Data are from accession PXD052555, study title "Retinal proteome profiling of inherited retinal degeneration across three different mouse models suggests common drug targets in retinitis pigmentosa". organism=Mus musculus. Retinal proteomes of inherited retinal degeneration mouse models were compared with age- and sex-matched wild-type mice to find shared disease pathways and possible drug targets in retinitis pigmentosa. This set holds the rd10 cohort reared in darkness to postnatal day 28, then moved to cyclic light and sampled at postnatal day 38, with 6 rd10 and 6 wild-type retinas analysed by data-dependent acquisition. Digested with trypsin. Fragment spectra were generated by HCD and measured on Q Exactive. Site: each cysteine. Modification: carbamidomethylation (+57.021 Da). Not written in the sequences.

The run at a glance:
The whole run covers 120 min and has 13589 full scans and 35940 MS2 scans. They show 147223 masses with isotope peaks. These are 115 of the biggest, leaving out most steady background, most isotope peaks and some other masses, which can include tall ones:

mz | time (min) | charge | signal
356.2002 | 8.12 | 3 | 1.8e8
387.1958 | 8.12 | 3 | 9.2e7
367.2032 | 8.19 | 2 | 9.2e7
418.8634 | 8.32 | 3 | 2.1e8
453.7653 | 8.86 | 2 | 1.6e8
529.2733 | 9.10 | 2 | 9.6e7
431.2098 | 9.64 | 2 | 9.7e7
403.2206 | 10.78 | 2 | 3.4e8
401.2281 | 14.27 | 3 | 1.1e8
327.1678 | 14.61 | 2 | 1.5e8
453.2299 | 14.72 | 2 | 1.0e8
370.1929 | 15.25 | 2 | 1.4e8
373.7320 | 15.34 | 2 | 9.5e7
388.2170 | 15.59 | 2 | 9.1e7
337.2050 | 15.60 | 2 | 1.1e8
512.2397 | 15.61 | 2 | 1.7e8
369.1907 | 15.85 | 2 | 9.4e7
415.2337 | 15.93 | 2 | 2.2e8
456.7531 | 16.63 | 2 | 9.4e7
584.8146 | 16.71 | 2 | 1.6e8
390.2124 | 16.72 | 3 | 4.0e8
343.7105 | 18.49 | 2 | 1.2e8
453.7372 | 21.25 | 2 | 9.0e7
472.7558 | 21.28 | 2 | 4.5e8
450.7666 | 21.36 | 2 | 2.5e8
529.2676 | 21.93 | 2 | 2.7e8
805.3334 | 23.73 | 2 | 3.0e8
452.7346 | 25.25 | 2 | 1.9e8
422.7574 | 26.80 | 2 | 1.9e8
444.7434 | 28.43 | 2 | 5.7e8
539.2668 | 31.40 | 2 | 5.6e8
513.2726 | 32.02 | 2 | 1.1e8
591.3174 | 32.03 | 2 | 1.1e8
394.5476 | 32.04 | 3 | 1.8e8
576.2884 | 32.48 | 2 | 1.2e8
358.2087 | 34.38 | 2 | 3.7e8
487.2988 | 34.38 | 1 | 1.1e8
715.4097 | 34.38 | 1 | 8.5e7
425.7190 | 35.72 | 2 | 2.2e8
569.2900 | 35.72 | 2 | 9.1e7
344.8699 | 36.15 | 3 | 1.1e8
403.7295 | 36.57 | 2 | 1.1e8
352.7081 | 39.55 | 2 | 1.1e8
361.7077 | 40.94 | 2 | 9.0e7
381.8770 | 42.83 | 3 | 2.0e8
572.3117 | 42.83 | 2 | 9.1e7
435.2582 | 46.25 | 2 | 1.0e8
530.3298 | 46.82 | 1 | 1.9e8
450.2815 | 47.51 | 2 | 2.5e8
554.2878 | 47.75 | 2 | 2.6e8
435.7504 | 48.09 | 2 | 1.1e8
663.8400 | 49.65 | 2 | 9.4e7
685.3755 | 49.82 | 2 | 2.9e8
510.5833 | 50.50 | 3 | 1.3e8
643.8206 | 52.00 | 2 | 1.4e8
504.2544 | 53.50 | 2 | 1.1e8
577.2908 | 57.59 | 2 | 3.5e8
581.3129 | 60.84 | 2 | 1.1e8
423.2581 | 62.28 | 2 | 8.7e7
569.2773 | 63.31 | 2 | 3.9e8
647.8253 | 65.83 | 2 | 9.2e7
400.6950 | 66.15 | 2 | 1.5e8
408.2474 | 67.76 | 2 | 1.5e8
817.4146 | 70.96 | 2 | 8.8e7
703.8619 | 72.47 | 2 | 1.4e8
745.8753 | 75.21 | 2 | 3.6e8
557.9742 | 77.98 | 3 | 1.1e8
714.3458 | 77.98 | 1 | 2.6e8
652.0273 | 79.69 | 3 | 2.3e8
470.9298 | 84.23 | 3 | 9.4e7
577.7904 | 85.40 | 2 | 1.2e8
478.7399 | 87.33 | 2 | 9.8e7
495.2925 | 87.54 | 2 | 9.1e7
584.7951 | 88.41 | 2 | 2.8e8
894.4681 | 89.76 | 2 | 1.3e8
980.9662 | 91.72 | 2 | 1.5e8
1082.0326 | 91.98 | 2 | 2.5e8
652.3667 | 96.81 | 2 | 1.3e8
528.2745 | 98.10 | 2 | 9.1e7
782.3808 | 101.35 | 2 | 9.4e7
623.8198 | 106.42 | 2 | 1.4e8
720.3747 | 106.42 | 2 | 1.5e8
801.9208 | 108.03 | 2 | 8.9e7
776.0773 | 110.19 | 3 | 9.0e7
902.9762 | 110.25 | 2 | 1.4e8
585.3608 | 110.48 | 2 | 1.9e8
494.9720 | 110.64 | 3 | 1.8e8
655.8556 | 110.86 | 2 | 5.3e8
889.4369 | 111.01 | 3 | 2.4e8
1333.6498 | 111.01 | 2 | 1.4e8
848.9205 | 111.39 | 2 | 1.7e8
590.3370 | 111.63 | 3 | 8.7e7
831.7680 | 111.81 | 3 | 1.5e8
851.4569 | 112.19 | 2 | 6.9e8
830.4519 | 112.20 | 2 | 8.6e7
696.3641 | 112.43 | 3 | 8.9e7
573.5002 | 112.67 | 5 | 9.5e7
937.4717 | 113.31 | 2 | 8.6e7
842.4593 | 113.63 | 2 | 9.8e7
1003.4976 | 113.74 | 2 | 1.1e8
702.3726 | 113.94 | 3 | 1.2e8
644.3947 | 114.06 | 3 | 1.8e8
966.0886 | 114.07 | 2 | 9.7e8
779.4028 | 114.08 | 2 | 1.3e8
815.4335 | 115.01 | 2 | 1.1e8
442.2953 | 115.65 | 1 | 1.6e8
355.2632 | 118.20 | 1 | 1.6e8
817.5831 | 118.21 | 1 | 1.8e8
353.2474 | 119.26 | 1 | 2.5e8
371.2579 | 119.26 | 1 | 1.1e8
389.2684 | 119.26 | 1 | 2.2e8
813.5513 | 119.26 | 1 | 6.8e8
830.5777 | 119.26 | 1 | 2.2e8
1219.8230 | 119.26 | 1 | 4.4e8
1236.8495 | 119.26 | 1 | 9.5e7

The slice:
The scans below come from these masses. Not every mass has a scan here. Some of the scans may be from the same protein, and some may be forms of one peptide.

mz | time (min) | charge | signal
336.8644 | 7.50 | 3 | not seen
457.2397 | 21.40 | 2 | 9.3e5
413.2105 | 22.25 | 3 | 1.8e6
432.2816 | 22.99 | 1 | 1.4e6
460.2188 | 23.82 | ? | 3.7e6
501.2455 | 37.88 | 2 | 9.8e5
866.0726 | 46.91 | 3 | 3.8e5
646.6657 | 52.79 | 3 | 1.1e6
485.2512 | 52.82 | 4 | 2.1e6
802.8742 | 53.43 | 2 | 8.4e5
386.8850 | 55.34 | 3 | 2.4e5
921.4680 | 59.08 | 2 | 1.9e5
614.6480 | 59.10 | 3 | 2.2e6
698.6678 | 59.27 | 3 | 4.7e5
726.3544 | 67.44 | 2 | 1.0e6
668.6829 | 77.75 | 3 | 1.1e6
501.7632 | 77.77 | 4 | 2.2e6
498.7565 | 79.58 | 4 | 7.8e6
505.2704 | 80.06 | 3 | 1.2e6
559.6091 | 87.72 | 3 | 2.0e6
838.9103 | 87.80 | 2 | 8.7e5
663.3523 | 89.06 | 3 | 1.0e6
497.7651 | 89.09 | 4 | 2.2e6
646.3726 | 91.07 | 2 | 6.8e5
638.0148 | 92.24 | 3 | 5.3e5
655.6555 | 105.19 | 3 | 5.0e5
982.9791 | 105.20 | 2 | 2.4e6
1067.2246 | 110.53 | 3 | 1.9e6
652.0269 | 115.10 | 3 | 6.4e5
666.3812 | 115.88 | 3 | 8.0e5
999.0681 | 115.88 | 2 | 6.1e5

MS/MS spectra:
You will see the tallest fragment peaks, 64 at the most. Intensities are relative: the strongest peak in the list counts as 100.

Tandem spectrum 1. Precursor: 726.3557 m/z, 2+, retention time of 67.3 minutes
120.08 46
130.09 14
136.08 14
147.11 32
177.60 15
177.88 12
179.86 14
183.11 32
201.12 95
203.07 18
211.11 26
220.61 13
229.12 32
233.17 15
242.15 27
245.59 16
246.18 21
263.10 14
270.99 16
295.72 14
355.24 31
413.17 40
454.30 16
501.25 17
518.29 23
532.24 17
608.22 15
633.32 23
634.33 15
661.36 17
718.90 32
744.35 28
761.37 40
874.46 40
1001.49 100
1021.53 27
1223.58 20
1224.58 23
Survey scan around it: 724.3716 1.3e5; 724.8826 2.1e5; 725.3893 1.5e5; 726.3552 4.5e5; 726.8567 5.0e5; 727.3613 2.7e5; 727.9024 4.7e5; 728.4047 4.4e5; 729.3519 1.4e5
Ion assignments: 147.11 y_1, 246.18 y_2, 518.29 y_5, 633.32 y_6, 761.37 y_7, 874.46 y_8, 1021.53 y_9, 1223.58 y_11, 229.12 b_2, 130.09 y_1-NH3, 744.35 y_7-NH3, 211.11 b_2-H2O, 413.17 b_4-H2O, 201.12 a_2, 203.07 internal-SD, 242.15 internal-IQ, 120.08 imm(F), 1224.58 y_11 isotope
Best candidate: EVSDFIQDSGQVK
Est. probability: 99%
Other contenders: none

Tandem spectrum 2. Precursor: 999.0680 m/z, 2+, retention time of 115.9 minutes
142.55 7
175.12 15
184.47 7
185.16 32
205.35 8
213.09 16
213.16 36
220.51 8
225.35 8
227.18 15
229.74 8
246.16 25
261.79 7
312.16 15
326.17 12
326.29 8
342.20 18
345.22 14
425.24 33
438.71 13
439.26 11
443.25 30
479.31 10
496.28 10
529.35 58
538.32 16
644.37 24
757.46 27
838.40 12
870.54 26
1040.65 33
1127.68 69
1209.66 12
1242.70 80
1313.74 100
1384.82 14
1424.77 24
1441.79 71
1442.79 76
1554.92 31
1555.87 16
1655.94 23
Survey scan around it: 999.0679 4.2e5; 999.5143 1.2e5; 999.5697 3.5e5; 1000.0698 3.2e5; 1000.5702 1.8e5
Ion assignments: 175.12 y_1, 246.16 y_2, 345.22 y_3, 529.35 y_5, 644.37 y_6, 757.46 y_7, 870.54 y_8, 1040.65 y_10, 1127.68 y_11, 1242.70 y_12, 1313.74 y_13, 1441.79 y_14, 1655.94 y_16, 213.16 b_2, 342.20 b_3, 443.25 b_4, 1424.77 y_14-NH3, 425.24 b_4-H2O, 538.32 b_5-H2O, 185.16 a_2, 227.18 internal-LL, 1442.79 y_14 isotope
Best candidate: LVETLQADSGLLLDALVAR
Est. probability: 99%
Other contenders: none

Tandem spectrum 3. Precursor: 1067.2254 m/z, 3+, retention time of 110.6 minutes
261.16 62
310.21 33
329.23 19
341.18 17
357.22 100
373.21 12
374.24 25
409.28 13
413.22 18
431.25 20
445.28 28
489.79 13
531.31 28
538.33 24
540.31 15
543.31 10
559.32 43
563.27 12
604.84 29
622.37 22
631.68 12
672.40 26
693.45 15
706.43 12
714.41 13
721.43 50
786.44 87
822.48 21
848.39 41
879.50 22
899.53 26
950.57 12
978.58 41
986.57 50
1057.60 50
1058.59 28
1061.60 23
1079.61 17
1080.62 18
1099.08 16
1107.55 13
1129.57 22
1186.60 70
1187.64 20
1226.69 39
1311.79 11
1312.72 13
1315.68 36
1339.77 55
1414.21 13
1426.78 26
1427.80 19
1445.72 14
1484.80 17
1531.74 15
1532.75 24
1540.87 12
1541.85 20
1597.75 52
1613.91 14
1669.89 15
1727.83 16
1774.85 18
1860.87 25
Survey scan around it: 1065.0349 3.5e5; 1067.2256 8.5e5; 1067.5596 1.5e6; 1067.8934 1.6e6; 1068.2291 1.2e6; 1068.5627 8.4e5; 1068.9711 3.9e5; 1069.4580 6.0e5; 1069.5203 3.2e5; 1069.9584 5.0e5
Ion assignments: 261.16 y_2, 374.24 y_3, 445.28 y_4, 559.32 y_5, 672.40 y_6, 786.44 y_7, 899.53 y_8, 986.57 y_9, 1057.60 y_10, 1315.68 y_12, 1531.74 y_14, 1860.87 y_18, 357.22 b_3, 622.37 b_6, 721.43 b_7, 822.48 b_8, 879.50 b_9, 978.58 b_10, 489.79 b_10^2, 1079.61 b_11, 540.31 b_11^2, 1226.69 b_12, 1339.77 b_13, 1426.78 b_14, 1540.87 b_16, 1107.55 b_22^2, 431.25 b_9-H2O^2, 1061.60 b_11-H2O, 531.31 b_11-H2O^2, 604.84 b_12-H2O^2, 329.23 a_3, 950.57 a_10, 413.22 internal-NLNA, 1080.62 b_11 isotope, 1532.75 y_14 isotope
Best candidate: RTVPPAVTGVTFLSGGQSEEEASINLNAINK
Est. probability: 99%
Other contenders: none

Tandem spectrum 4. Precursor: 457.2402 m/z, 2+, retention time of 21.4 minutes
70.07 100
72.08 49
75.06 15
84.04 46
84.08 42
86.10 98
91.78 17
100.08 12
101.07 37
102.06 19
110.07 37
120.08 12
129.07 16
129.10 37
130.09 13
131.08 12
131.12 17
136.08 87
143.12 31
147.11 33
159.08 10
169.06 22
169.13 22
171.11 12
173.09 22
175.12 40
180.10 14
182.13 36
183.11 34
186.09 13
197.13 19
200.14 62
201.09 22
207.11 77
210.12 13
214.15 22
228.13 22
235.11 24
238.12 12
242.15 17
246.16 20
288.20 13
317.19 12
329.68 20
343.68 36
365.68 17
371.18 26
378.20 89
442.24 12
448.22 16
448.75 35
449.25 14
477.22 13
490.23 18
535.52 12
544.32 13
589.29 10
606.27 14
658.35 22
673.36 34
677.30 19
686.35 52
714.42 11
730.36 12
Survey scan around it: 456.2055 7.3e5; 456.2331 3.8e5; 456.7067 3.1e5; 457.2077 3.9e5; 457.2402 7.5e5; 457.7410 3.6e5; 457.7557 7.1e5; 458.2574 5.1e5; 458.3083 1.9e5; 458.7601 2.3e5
Ion assignments: 175.12 y_1, 246.16 y_2, 490.23 y_4, 589.29 y_5, 686.35 y_6, 343.68 y_6^2, 228.13 b_2, 210.12 b_2-H2O, 101.07 a_1, 200.14 a_2, 70.07 imm(P), 72.08 imm(V), 84.04 imm(E-H2O), 102.06 imm(E)
Best candidate: QVPVDEAR
Est. probability: 99%
Other contenders: none

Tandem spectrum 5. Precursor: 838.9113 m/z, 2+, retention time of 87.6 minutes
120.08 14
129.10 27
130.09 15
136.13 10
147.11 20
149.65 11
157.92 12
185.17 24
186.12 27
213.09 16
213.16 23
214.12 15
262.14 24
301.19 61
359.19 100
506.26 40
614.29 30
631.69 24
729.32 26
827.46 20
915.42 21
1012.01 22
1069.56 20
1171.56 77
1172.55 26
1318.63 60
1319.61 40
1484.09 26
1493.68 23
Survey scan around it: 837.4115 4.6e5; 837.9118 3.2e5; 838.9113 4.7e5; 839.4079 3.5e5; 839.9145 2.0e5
Ion assignments: 147.11 y_1, 262.14 y_2, 359.19 y_3, 506.26 y_4, 614.29 b_5, 729.32 b_6, 1171.56 b_10, 1318.63 b_11, 129.10 y_1-H2O, 130.09 y_1-NH3, 213.09 internal-PD, 120.08 imm(F)
Best candidate: DRINDDLISEFPDK
Est. probability: 90%
Other contenders: none

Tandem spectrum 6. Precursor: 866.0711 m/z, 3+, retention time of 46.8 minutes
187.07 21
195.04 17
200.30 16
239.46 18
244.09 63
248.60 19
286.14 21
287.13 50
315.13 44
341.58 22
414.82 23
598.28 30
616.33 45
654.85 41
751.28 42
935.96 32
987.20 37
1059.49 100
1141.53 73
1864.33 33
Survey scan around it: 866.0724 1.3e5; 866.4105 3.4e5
Ion assignments: 616.33 y_6, 1059.49 y_10, 1141.53 y_22^2, 187.07 b_2, 244.09 b_3, 315.13 b_4, 287.13 a_4, 286.14 internal-VGE, 598.28 internal-PGEEGK
Best candidate: GEGAPGEEGKPDVQSVGEQEPTEAAK
Est. probability: 60%
Other contenders: none

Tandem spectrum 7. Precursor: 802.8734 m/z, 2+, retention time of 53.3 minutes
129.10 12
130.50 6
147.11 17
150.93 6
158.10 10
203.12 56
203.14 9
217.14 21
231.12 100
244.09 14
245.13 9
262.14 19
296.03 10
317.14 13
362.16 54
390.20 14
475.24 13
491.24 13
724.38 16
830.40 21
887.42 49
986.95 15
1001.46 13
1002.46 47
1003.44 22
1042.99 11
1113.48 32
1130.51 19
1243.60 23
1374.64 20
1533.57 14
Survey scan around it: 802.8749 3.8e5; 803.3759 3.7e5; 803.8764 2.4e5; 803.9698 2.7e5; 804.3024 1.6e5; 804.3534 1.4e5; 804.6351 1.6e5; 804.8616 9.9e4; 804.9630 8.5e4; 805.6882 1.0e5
Ion assignments: 147.11 y_1, 262.14 y_2, 390.20 y_4, 491.24 y_5, 830.40 y_8, 887.42 y_9, 1002.46 y_10, 1130.51 y_11, 1243.60 y_12, 1374.64 y_13, 231.12 b_2, 362.16 b_3, 475.24 b_4, 129.10 y_1-H2O, 1113.48 y_11-NH3, 203.12 a_2, 217.14 internal-MI-CO, 244.09 internal-QD, 245.13 internal-MI
Best candidate: MVMIQDGPQNTGADK
Est. probability: 99%
Other contenders: none

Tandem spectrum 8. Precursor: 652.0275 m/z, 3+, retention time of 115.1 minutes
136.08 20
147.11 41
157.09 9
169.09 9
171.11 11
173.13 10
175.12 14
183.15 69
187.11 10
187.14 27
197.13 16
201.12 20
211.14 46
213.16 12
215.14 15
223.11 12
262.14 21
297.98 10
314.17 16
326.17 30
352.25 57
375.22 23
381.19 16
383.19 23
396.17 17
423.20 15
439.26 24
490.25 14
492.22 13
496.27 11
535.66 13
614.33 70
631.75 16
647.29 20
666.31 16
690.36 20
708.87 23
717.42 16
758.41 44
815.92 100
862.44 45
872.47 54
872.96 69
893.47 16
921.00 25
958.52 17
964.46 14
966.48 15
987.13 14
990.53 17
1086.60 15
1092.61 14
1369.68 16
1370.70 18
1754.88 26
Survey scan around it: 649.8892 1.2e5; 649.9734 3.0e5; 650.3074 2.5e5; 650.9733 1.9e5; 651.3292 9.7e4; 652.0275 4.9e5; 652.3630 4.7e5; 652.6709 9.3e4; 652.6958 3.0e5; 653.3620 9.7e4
Ion assignments: 147.11 y_1, 262.14 y_2, 375.22 y_3, 490.25 y_4, 690.36 y_6, 708.87 y_12^2, 758.41 y_13^2, 815.92 y_14^2, 872.47 y_15^2, 921.00 y_16^2, 614.33 y_16^3, 211.14 b_2, 439.26 b_4, 183.15 a_2, 326.17 internal-PLD, 872.96 y_15^2 isotope
Best candidate: LPLDVLGRVWDLSDIDK
Est. probability: 99%
Other contenders: none

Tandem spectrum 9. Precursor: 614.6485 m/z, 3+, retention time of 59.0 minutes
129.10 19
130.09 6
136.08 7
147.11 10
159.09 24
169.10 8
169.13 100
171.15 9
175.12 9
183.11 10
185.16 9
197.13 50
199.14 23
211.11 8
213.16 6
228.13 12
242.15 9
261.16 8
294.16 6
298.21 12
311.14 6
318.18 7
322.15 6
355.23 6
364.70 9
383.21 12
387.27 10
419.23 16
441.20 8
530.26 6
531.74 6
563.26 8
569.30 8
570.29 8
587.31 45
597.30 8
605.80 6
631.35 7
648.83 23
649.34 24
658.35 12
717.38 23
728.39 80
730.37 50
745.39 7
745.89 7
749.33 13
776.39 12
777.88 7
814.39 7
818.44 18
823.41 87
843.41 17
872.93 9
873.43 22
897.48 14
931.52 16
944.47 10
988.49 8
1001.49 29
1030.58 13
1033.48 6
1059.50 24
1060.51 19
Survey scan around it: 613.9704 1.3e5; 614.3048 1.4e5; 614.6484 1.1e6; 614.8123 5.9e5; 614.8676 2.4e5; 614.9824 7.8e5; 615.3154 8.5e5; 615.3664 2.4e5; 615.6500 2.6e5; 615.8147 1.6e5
Ion assignments: 147.11 y_1, 261.16 y_2, 318.18 y_3, 419.23 y_4, 587.31 y_6, 294.16 y_6^2, 658.35 y_7, 897.48 y_10, 648.83 y_14^2, 730.37 y_15^2, 823.41 y_16^2, 872.93 y_17^2, 197.13 b_2, 383.21 b_3, 129.10 y_1-H2O, 130.09 y_1-NH3, 569.30 y_6-H2O, 570.29 y_6-NH3, 814.39 y_16-H2O^2, 169.13 a_2, 169.10 internal-PA, 136.08 imm(Y), 159.09 imm(W)
Best candidate: PVWYAGRDPAAAPATGNK
Est. probability: 99%
Other contenders: none

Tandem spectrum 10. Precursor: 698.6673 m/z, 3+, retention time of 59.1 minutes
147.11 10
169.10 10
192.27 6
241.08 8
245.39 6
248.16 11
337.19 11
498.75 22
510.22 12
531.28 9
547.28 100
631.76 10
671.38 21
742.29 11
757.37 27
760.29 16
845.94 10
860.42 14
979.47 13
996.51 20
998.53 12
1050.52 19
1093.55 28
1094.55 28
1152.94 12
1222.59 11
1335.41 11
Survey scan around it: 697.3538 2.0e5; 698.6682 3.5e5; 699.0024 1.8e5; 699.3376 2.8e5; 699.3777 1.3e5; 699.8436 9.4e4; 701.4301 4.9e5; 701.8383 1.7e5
Ion assignments: 147.11 y_1, 248.16 y_2, 531.28 y_5, 757.37 y_7, 996.51 y_10, 498.75 y_10^2, 1093.55 y_11, 547.28 y_11^2, 760.29 b_7, 979.47 y_10-NH3, 241.08 b_2-H2O, 742.29 b_7-H2O, 169.10 internal-AP, 337.19 internal-APPA, 510.22 internal-PEGPE, 1094.55 y_11 isotope
Best candidate: EEETEAAIGAPPAAPEGPETK
Est. probability: 90%
Other contenders: none

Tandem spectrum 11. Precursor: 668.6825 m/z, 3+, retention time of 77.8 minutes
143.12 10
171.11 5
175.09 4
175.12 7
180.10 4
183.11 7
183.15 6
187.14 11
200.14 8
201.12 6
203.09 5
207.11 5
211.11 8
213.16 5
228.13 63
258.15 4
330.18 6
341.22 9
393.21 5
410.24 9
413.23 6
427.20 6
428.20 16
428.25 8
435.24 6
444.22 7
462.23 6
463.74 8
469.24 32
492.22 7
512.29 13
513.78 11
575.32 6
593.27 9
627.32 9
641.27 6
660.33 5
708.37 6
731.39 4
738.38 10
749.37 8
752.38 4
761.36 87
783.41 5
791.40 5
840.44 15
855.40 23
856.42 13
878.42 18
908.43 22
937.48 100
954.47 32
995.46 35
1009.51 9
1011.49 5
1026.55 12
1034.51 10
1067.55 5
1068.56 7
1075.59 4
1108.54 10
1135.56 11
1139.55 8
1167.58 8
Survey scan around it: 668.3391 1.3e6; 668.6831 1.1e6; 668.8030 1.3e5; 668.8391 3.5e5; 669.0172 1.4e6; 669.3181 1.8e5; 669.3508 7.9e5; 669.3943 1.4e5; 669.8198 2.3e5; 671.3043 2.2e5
Ion assignments: 175.12 y_1, 413.23 y_3, 207.11 y_3^2, 512.29 y_4, 627.32 y_5, 783.41 y_7, 840.44 y_8, 937.48 y_9, 469.24 y_9^2, 575.32 y_11^2, 708.37 b_7, 855.40 b_8, 428.20 b_8^2, 954.47 b_9, 1067.55 b_10, 791.40 b_8-CH4SO, 187.14 a_2
Best candidate: TIDAHGLM[+15.9949]VLPGGVDVHTR
Est. probability: 99%
Other contenders: none
Likely interfering peptide: LNISFPATGCQK/2 at m/z 668.34, with 228.13 b_2, 341.22 b_3, 428.25 b_4, 492.22 y_4, 593.27 y_5, 761.36 y_7, 995.46 y_9, 1108.54 y_10

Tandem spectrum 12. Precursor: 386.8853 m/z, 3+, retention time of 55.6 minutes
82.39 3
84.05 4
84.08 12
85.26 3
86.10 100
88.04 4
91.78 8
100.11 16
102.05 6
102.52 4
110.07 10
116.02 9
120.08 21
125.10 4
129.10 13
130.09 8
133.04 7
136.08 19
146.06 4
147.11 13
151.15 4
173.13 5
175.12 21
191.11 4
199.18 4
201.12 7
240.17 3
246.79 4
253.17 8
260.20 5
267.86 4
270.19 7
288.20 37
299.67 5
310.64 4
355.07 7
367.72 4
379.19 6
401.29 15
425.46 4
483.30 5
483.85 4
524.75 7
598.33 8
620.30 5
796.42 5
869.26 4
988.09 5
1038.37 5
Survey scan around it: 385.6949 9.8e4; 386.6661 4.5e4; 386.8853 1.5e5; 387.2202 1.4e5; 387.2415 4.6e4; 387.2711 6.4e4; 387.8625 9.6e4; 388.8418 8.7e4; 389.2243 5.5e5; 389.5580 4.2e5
Ion assignments: 175.12 y_1, 288.20 y_2, 401.29 y_3, 270.19 b_2, 483.30 b_4, 598.33 b_5, 299.67 b_5^2, 253.17 b_2-NH3, 86.10 imm(L/I), 88.04 imm(D), 133.04 imm(C(cam))
Best candidate: LRVNDCILR
Est. probability: 99%
Other contenders: none

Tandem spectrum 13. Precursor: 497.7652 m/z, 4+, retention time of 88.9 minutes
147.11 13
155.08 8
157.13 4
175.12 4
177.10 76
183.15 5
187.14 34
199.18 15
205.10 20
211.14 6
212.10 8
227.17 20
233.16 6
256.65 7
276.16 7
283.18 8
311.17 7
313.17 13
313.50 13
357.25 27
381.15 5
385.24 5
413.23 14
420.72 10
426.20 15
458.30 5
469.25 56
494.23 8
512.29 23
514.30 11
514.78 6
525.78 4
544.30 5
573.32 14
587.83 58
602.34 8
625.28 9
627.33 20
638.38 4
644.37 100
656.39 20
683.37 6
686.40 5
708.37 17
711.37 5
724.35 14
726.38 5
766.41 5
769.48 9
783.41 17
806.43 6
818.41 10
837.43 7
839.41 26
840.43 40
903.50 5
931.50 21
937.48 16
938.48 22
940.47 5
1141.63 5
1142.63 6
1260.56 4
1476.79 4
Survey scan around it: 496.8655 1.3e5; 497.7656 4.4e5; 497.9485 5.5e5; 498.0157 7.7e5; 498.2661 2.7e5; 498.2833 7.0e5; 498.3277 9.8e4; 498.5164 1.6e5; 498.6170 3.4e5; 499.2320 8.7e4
Compared with scan 11, the neutral mass is about 15.99 Da lighter. Shared peaks include that scan's y_1, y_3, y_4, y_5, y_7, y_8, y_9 and y_9^2. Shifted by that mass: that scan's b_8 to 839.41, b_9 to 938.48.
Ion assignments: 175.12 y_1, 276.16 y_2, 413.23 y_3, 512.29 y_4, 256.65 y_4^2, 627.33 y_5, 726.38 y_6, 783.41 y_7, 840.43 y_8, 420.72 y_8^2, 937.48 y_9, 469.25 y_9^2, 313.17 y_9^3, 525.78 y_10^2, 708.37 b_7, 839.41 b_8, 938.48 b_9, 187.14 a_2, 212.10 internal-PGG, 311.17 internal-PGGV, 381.15 internal-DAHG, 426.20 internal-PGGVD, 313.50 y_9^3 isotope
Best candidate: TIDAHGLMVLPGGVDVHTR
Est. probability: 99%
Other contenders: none

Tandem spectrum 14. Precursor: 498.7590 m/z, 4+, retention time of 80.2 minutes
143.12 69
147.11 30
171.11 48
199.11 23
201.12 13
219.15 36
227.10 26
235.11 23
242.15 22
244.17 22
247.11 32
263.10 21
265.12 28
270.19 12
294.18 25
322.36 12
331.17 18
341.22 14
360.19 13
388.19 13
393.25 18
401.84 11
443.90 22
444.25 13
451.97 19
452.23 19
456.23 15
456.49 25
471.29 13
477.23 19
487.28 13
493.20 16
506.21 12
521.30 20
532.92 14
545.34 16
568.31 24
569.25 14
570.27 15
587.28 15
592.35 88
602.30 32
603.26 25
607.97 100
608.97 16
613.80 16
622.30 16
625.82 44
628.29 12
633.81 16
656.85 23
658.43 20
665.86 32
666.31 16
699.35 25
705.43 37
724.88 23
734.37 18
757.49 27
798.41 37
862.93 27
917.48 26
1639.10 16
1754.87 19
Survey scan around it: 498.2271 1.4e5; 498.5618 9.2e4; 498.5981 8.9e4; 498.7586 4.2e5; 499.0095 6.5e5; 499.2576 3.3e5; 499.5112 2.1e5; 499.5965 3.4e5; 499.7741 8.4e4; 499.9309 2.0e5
Ion assignments: nothing assigned
Best candidate: no peptide assigned

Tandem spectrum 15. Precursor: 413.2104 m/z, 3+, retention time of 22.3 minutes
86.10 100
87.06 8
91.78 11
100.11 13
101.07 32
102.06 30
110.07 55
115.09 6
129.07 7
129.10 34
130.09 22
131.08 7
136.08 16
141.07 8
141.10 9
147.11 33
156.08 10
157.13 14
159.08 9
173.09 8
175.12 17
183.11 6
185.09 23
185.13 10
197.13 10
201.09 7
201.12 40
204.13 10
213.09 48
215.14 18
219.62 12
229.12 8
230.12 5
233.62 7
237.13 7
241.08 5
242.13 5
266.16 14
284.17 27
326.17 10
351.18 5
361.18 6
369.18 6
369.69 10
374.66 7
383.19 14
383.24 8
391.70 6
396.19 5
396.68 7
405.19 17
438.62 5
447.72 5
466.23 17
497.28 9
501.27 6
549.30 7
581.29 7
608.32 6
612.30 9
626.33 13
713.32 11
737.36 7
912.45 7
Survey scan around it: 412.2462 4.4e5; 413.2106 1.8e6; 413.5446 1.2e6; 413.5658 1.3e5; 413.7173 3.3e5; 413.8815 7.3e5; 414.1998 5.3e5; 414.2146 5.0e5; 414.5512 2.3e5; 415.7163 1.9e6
Ion assignments: 147.11 y_1, 284.17 y_2, 383.24 y_3, 497.28 y_4, 626.33 y_5, 912.45 y_8, 213.09 b_2, 326.17 b_3, 612.30 b_6, 129.10 y_1-H2O, 130.09 y_1-NH3, 266.16 y_2-H2O, 608.32 y_5-H2O, 737.36 y_6-NH3, 369.18 y_6-NH3^2, 447.72 y_8-H2O^2, 466.23 b_5-H2O, 185.09 a_2, 131.08 internal-GT-CO, 141.07 internal-GT-H2O, 159.08 internal-GT, 201.12 internal-DL-CO, 229.12 internal-DL, 237.13 internal-VH, 351.18 internal-NVH, 86.10 imm(L/I), 87.06 imm(N), 101.07 imm(Q), 102.06 imm(E), 110.07 imm(H)
Best candidate: PDLGTQENVHK
Est. probability: 99%
Other contenders: none

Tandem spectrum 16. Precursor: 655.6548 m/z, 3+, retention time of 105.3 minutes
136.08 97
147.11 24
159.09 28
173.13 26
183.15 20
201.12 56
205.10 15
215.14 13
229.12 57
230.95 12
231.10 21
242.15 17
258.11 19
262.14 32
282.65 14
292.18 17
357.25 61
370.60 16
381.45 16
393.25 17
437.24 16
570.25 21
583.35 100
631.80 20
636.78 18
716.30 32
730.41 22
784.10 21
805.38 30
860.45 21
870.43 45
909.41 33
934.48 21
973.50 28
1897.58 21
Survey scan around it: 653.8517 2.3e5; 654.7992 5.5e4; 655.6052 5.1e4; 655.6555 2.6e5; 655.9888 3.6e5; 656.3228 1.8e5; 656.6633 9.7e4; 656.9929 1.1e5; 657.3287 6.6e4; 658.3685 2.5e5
Ion assignments: 147.11 y_1, 357.25 y_3, 583.35 y_5, 292.18 y_5^2, 730.41 y_6, 973.50 y_8, 258.11 b_2, 716.30 b_6, 201.12 internal-EV-CO, 229.12 internal-EV, 231.10 internal-ET, 136.08 imm(Y)
Best candidate: QETEVELYNEFPEPIK
Est. probability: 90%
Other contenders: none

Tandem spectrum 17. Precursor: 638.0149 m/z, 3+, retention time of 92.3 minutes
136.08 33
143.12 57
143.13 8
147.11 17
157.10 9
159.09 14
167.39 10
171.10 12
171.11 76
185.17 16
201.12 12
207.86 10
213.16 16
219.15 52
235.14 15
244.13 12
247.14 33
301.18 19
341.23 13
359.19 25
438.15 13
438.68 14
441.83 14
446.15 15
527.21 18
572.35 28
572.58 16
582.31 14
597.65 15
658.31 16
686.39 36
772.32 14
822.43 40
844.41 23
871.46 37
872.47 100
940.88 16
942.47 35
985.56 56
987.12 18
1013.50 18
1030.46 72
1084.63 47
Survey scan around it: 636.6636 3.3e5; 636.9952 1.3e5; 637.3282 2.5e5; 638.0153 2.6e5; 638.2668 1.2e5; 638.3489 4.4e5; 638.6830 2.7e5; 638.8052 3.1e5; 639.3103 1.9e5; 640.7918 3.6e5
Ion assignments: 147.11 y_1, 572.35 y_5, 686.39 y_6, 872.47 y_7, 985.56 y_8, 1084.63 y_9, 871.46 y_16^2, 171.11 b_2, 301.18 y_3-H2O, 143.12 a_2, 157.10 internal-VG, 185.17 internal-LV-CO, 213.16 internal-LV, 244.13 internal-VGS, 159.09 imm(W)
Best candidate: VAVGSDADLVIWNPRATK
Est. probability: 90%
Other contenders: none

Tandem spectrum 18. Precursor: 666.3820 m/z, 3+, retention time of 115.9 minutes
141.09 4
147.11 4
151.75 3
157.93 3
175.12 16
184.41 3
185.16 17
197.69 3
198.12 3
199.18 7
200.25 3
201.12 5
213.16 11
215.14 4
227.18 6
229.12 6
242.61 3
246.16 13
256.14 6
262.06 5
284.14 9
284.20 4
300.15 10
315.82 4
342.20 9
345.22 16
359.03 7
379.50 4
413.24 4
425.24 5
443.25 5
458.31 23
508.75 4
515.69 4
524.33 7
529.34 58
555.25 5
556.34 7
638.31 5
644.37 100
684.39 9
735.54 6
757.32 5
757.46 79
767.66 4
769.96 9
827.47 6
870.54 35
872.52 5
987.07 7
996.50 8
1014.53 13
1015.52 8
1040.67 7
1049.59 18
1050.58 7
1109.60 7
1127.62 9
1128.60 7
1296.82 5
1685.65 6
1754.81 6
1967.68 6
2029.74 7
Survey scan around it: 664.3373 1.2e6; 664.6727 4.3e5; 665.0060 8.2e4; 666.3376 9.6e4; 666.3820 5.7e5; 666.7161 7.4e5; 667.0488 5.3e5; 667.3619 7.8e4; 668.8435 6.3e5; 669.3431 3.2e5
Same neutral mass as scan 2, in a different charge state and at about the same time. Recurring here: that scan's b_4, y_1, y_2, y_3, y_5, y_6, y_7 and y_8.
Ion assignments: 175.12 y_1, 246.16 y_2, 345.22 y_3, 458.31 y_4, 529.34 y_5, 644.37 y_6, 757.46 y_7, 870.54 y_8, 213.16 b_2, 342.20 b_3, 443.25 b_4, 556.34 b_5, 684.39 b_6, 425.24 b_4-H2O, 996.50 b_10-H2O, 1109.60 b_11-H2O, 185.16 a_2, 199.18 internal-LL-CO, 201.12 internal-VE-CO, 215.14 internal-TL, 227.18 internal-LL, 229.12 internal-VE, 284.20 internal-GLL, 300.15 internal-LDA, 413.24 internal-LLDA
Best candidate: LVETLQADSGLLLDALVAR
Est. probability: 99%
Other contenders: none

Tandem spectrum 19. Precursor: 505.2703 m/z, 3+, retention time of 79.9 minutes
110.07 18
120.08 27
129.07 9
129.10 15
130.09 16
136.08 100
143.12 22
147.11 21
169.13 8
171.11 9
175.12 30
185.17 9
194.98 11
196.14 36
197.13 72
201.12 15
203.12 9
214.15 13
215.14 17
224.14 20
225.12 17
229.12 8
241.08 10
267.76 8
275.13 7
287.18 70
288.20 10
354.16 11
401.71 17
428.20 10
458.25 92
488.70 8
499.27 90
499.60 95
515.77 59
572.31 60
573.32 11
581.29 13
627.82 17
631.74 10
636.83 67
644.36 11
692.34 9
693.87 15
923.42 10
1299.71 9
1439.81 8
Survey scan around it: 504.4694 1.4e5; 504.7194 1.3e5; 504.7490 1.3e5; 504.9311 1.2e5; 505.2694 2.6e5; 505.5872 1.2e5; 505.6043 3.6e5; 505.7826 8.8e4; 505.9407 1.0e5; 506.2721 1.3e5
Ion assignments: 175.12 y_1, 288.20 y_2, 287.18 y_4^2, 401.71 y_6^2, 458.25 y_7^2, 515.77 y_8^2, 572.31 y_9^2, 636.83 y_10^2, 627.82 y_10-H2O^2, 224.14 b_2-H2O, 225.12 b_2-NH3, 354.16 b_3-NH3, 581.29 b_5-H2O, 214.15 a_2, 499.27 precursor-H2O^3, 499.60 precursor-NH3^3, 201.12 internal-LD-CO, 229.12 internal-LD
Best candidate: QLELDLNDERLR
Est. probability: 99%
Other contenders: none

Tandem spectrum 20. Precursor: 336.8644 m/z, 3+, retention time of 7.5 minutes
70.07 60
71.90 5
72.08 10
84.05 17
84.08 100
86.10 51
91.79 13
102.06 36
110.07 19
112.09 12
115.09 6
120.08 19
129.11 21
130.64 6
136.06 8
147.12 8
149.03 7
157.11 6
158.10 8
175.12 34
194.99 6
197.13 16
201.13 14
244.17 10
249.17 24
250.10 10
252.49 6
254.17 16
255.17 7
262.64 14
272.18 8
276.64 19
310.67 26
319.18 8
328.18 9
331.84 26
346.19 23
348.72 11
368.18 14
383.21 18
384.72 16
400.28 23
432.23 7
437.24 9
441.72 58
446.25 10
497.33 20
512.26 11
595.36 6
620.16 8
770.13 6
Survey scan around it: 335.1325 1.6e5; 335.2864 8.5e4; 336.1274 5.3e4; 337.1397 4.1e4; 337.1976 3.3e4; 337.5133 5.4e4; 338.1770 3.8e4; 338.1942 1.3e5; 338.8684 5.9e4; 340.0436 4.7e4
Ion assignments: nothing assigned
Best candidate: unknown

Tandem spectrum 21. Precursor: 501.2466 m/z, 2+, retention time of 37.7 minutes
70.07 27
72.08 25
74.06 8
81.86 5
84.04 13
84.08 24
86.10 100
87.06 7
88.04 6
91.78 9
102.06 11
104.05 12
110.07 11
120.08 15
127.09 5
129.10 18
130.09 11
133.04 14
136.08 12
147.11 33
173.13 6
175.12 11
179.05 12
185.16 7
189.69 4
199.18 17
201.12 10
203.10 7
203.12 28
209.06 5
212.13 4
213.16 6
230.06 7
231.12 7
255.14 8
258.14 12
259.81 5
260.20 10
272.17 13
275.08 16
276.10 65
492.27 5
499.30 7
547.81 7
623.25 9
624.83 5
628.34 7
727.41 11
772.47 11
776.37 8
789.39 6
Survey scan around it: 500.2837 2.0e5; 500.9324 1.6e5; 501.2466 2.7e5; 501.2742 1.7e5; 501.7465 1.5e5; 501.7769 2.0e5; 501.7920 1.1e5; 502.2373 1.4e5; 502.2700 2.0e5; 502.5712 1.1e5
Ion assignments: 175.12 y_1, 272.17 y_2, 499.30 y_4, 628.34 y_5, 727.41 y_6, 275.08 b_2, 255.14 y_2-NH3, 133.04 a_1, 70.07 imm(P), 72.08 imm(V), 84.04 imm(E-H2O), 86.10 imm(L/I), 87.06 imm(N), 102.06 imm(E)
Best candidate: CNVENLPR
Est. probability: 99%
Other contenders: none

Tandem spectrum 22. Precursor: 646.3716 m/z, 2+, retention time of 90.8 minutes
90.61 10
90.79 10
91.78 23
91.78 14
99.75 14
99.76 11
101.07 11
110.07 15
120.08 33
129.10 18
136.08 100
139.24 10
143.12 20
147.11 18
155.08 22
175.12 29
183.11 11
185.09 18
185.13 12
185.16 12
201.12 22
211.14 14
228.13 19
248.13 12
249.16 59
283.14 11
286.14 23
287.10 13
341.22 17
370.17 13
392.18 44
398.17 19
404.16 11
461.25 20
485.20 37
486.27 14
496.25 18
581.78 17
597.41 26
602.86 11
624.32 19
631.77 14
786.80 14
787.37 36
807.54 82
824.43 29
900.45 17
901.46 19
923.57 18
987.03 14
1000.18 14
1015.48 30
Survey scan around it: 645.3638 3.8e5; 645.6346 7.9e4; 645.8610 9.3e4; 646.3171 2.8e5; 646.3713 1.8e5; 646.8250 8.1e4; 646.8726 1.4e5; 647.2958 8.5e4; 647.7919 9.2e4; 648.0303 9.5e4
Ion assignments: 175.12 y_1, 597.41 y_5, 807.54 y_7, 602.86 y_11^2, 185.09 b_2, 370.17 b_4, 485.20 b_5, 101.07 imm(Q)
Best candidate: SPGQDPIPIVLR
Est. probability: 99%
Other contenders: none
Likely interfering peptide: YLDLGAYYSAR/2 at m/z 646.32, with 392.18 b_3, 496.25 y_4, 787.37 y_7, 900.45 y_8, 1015.48 y_9

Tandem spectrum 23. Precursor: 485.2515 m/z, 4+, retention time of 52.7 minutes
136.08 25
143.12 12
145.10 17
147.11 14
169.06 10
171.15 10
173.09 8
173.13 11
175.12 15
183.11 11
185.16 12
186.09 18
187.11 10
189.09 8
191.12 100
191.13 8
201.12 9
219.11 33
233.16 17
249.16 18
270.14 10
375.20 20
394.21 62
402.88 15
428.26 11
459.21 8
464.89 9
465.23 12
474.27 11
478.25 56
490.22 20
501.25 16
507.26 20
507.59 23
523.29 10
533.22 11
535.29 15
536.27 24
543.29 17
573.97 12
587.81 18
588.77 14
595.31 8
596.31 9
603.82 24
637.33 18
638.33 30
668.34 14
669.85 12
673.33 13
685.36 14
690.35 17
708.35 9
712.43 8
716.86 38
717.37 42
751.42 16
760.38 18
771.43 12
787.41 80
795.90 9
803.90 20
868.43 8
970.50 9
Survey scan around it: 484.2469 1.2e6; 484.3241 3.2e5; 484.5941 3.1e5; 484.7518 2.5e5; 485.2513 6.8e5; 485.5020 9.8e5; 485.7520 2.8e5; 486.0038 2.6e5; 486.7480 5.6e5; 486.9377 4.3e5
Ion assignments: 147.11 y_1, 375.20 y_4, 490.22 y_5, 970.50 y_9, 535.29 y_10^2, 603.82 y_11^2, 402.88 y_11^3, 716.86 y_13^2, 478.25 y_13^3, 760.38 y_14^2, 507.26 y_14^3, 803.90 y_15^2, 536.27 y_15^3, 573.97 y_16^3, 219.11 b_2, 668.34 b_12^2, 187.11 y_2-NH3, 595.31 y_11-NH3^2, 708.35 y_13-NH3^2, 191.12 a_2, 507.59 y_14^3 isotope, 717.37 y_13^2 isotope
Best candidate: AFLSSPEHVNRPIN[+0.9840]GNGK
Est. probability: 95%
Other contenders: none

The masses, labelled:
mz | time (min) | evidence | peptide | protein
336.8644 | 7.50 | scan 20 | unassigned | -
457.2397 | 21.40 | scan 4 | QVPVDEAR | Ralb
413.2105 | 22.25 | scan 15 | PDLGTQENVHK | Pitpna
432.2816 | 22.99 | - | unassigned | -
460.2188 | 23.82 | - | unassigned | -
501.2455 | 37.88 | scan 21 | CNVENLPR | Glg1
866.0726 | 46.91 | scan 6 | GEGAPGEEGKPDVQSVGEQEPTEAAK (uncertain) | Zc3h18, if the peptide is right
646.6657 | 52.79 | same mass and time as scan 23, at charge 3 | AFLSSPEHVNRPIN[+0.9840]GNGK | Gstp1 (or a close relative)
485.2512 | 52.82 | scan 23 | AFLSSPEHVNRPIN[+0.9840]GNGK | Gstp1 (or a close relative)
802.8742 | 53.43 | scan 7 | MVMIQDGPQNTGADK | Fubp1
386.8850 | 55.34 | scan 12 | LRVNDCILR | Dlg2 (or a close relative)
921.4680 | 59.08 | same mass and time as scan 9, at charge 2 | PVWYAGRDPAAAPATGNK | Ogdh
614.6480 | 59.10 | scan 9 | PVWYAGRDPAAAPATGNK | Ogdh
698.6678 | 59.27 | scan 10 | EEETEAAIGAPPAAPEGPETK | Trim28
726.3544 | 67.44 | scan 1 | EVSDFIQDSGQVK | Spag7
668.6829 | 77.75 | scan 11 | TIDAHGLM[+15.9949]VLPGGVDVHTR | Dpysl4
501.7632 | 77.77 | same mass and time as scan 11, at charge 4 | TIDAHGLM[+15.9949]VLPGGVDVHTR | Dpysl4
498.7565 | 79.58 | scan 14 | unassigned | -
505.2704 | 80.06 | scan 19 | QLELDLNDERLR | Myo5a
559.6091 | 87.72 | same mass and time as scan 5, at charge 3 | DRINDDLISEFPDK | Dlg2
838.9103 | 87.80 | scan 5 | DRINDDLISEFPDK | Dlg2
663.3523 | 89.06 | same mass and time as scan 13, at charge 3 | TIDAHGLMVLPGGVDVHTR | Dpysl4
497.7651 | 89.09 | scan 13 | TIDAHGLMVLPGGVDVHTR | Dpysl4
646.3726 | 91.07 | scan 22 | SPGQDPIPIVLR | Arhgap1
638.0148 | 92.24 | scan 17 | VAVGSDADLVIWNPRATK | Dpysl4
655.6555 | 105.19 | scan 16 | QETEVELYNEFPEPIK | Rab7a
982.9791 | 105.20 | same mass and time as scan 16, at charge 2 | QETEVELYNEFPEPIK | Rab7a
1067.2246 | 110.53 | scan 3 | RTVPPAVTGVTFLSGGQSEEEASINLNAINK | Aldoa
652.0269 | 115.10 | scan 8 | LPLDVLGRVWDLSDIDK | Eps15l1
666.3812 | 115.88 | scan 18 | LVETLQADSGLLLDALVAR | Nol3
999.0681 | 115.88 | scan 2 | LVETLQADSGLLLDALVAR | Nol3

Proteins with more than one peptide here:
- Scans 5 and 12: 2 peptides of Disks large homolog 2 (Dlg2, Q91XM9). These scans cover residues 144-152 and 673-686 of its 852 residues. 1 of the peptides could also come from a close relative.
- Scans 11, 13 and 17: 2 peptides of Dihydropyrimidinase-related protein 4 (Dpysl4, O35098). These scans cover residues 57-75 and 401-418 of its 572 residues.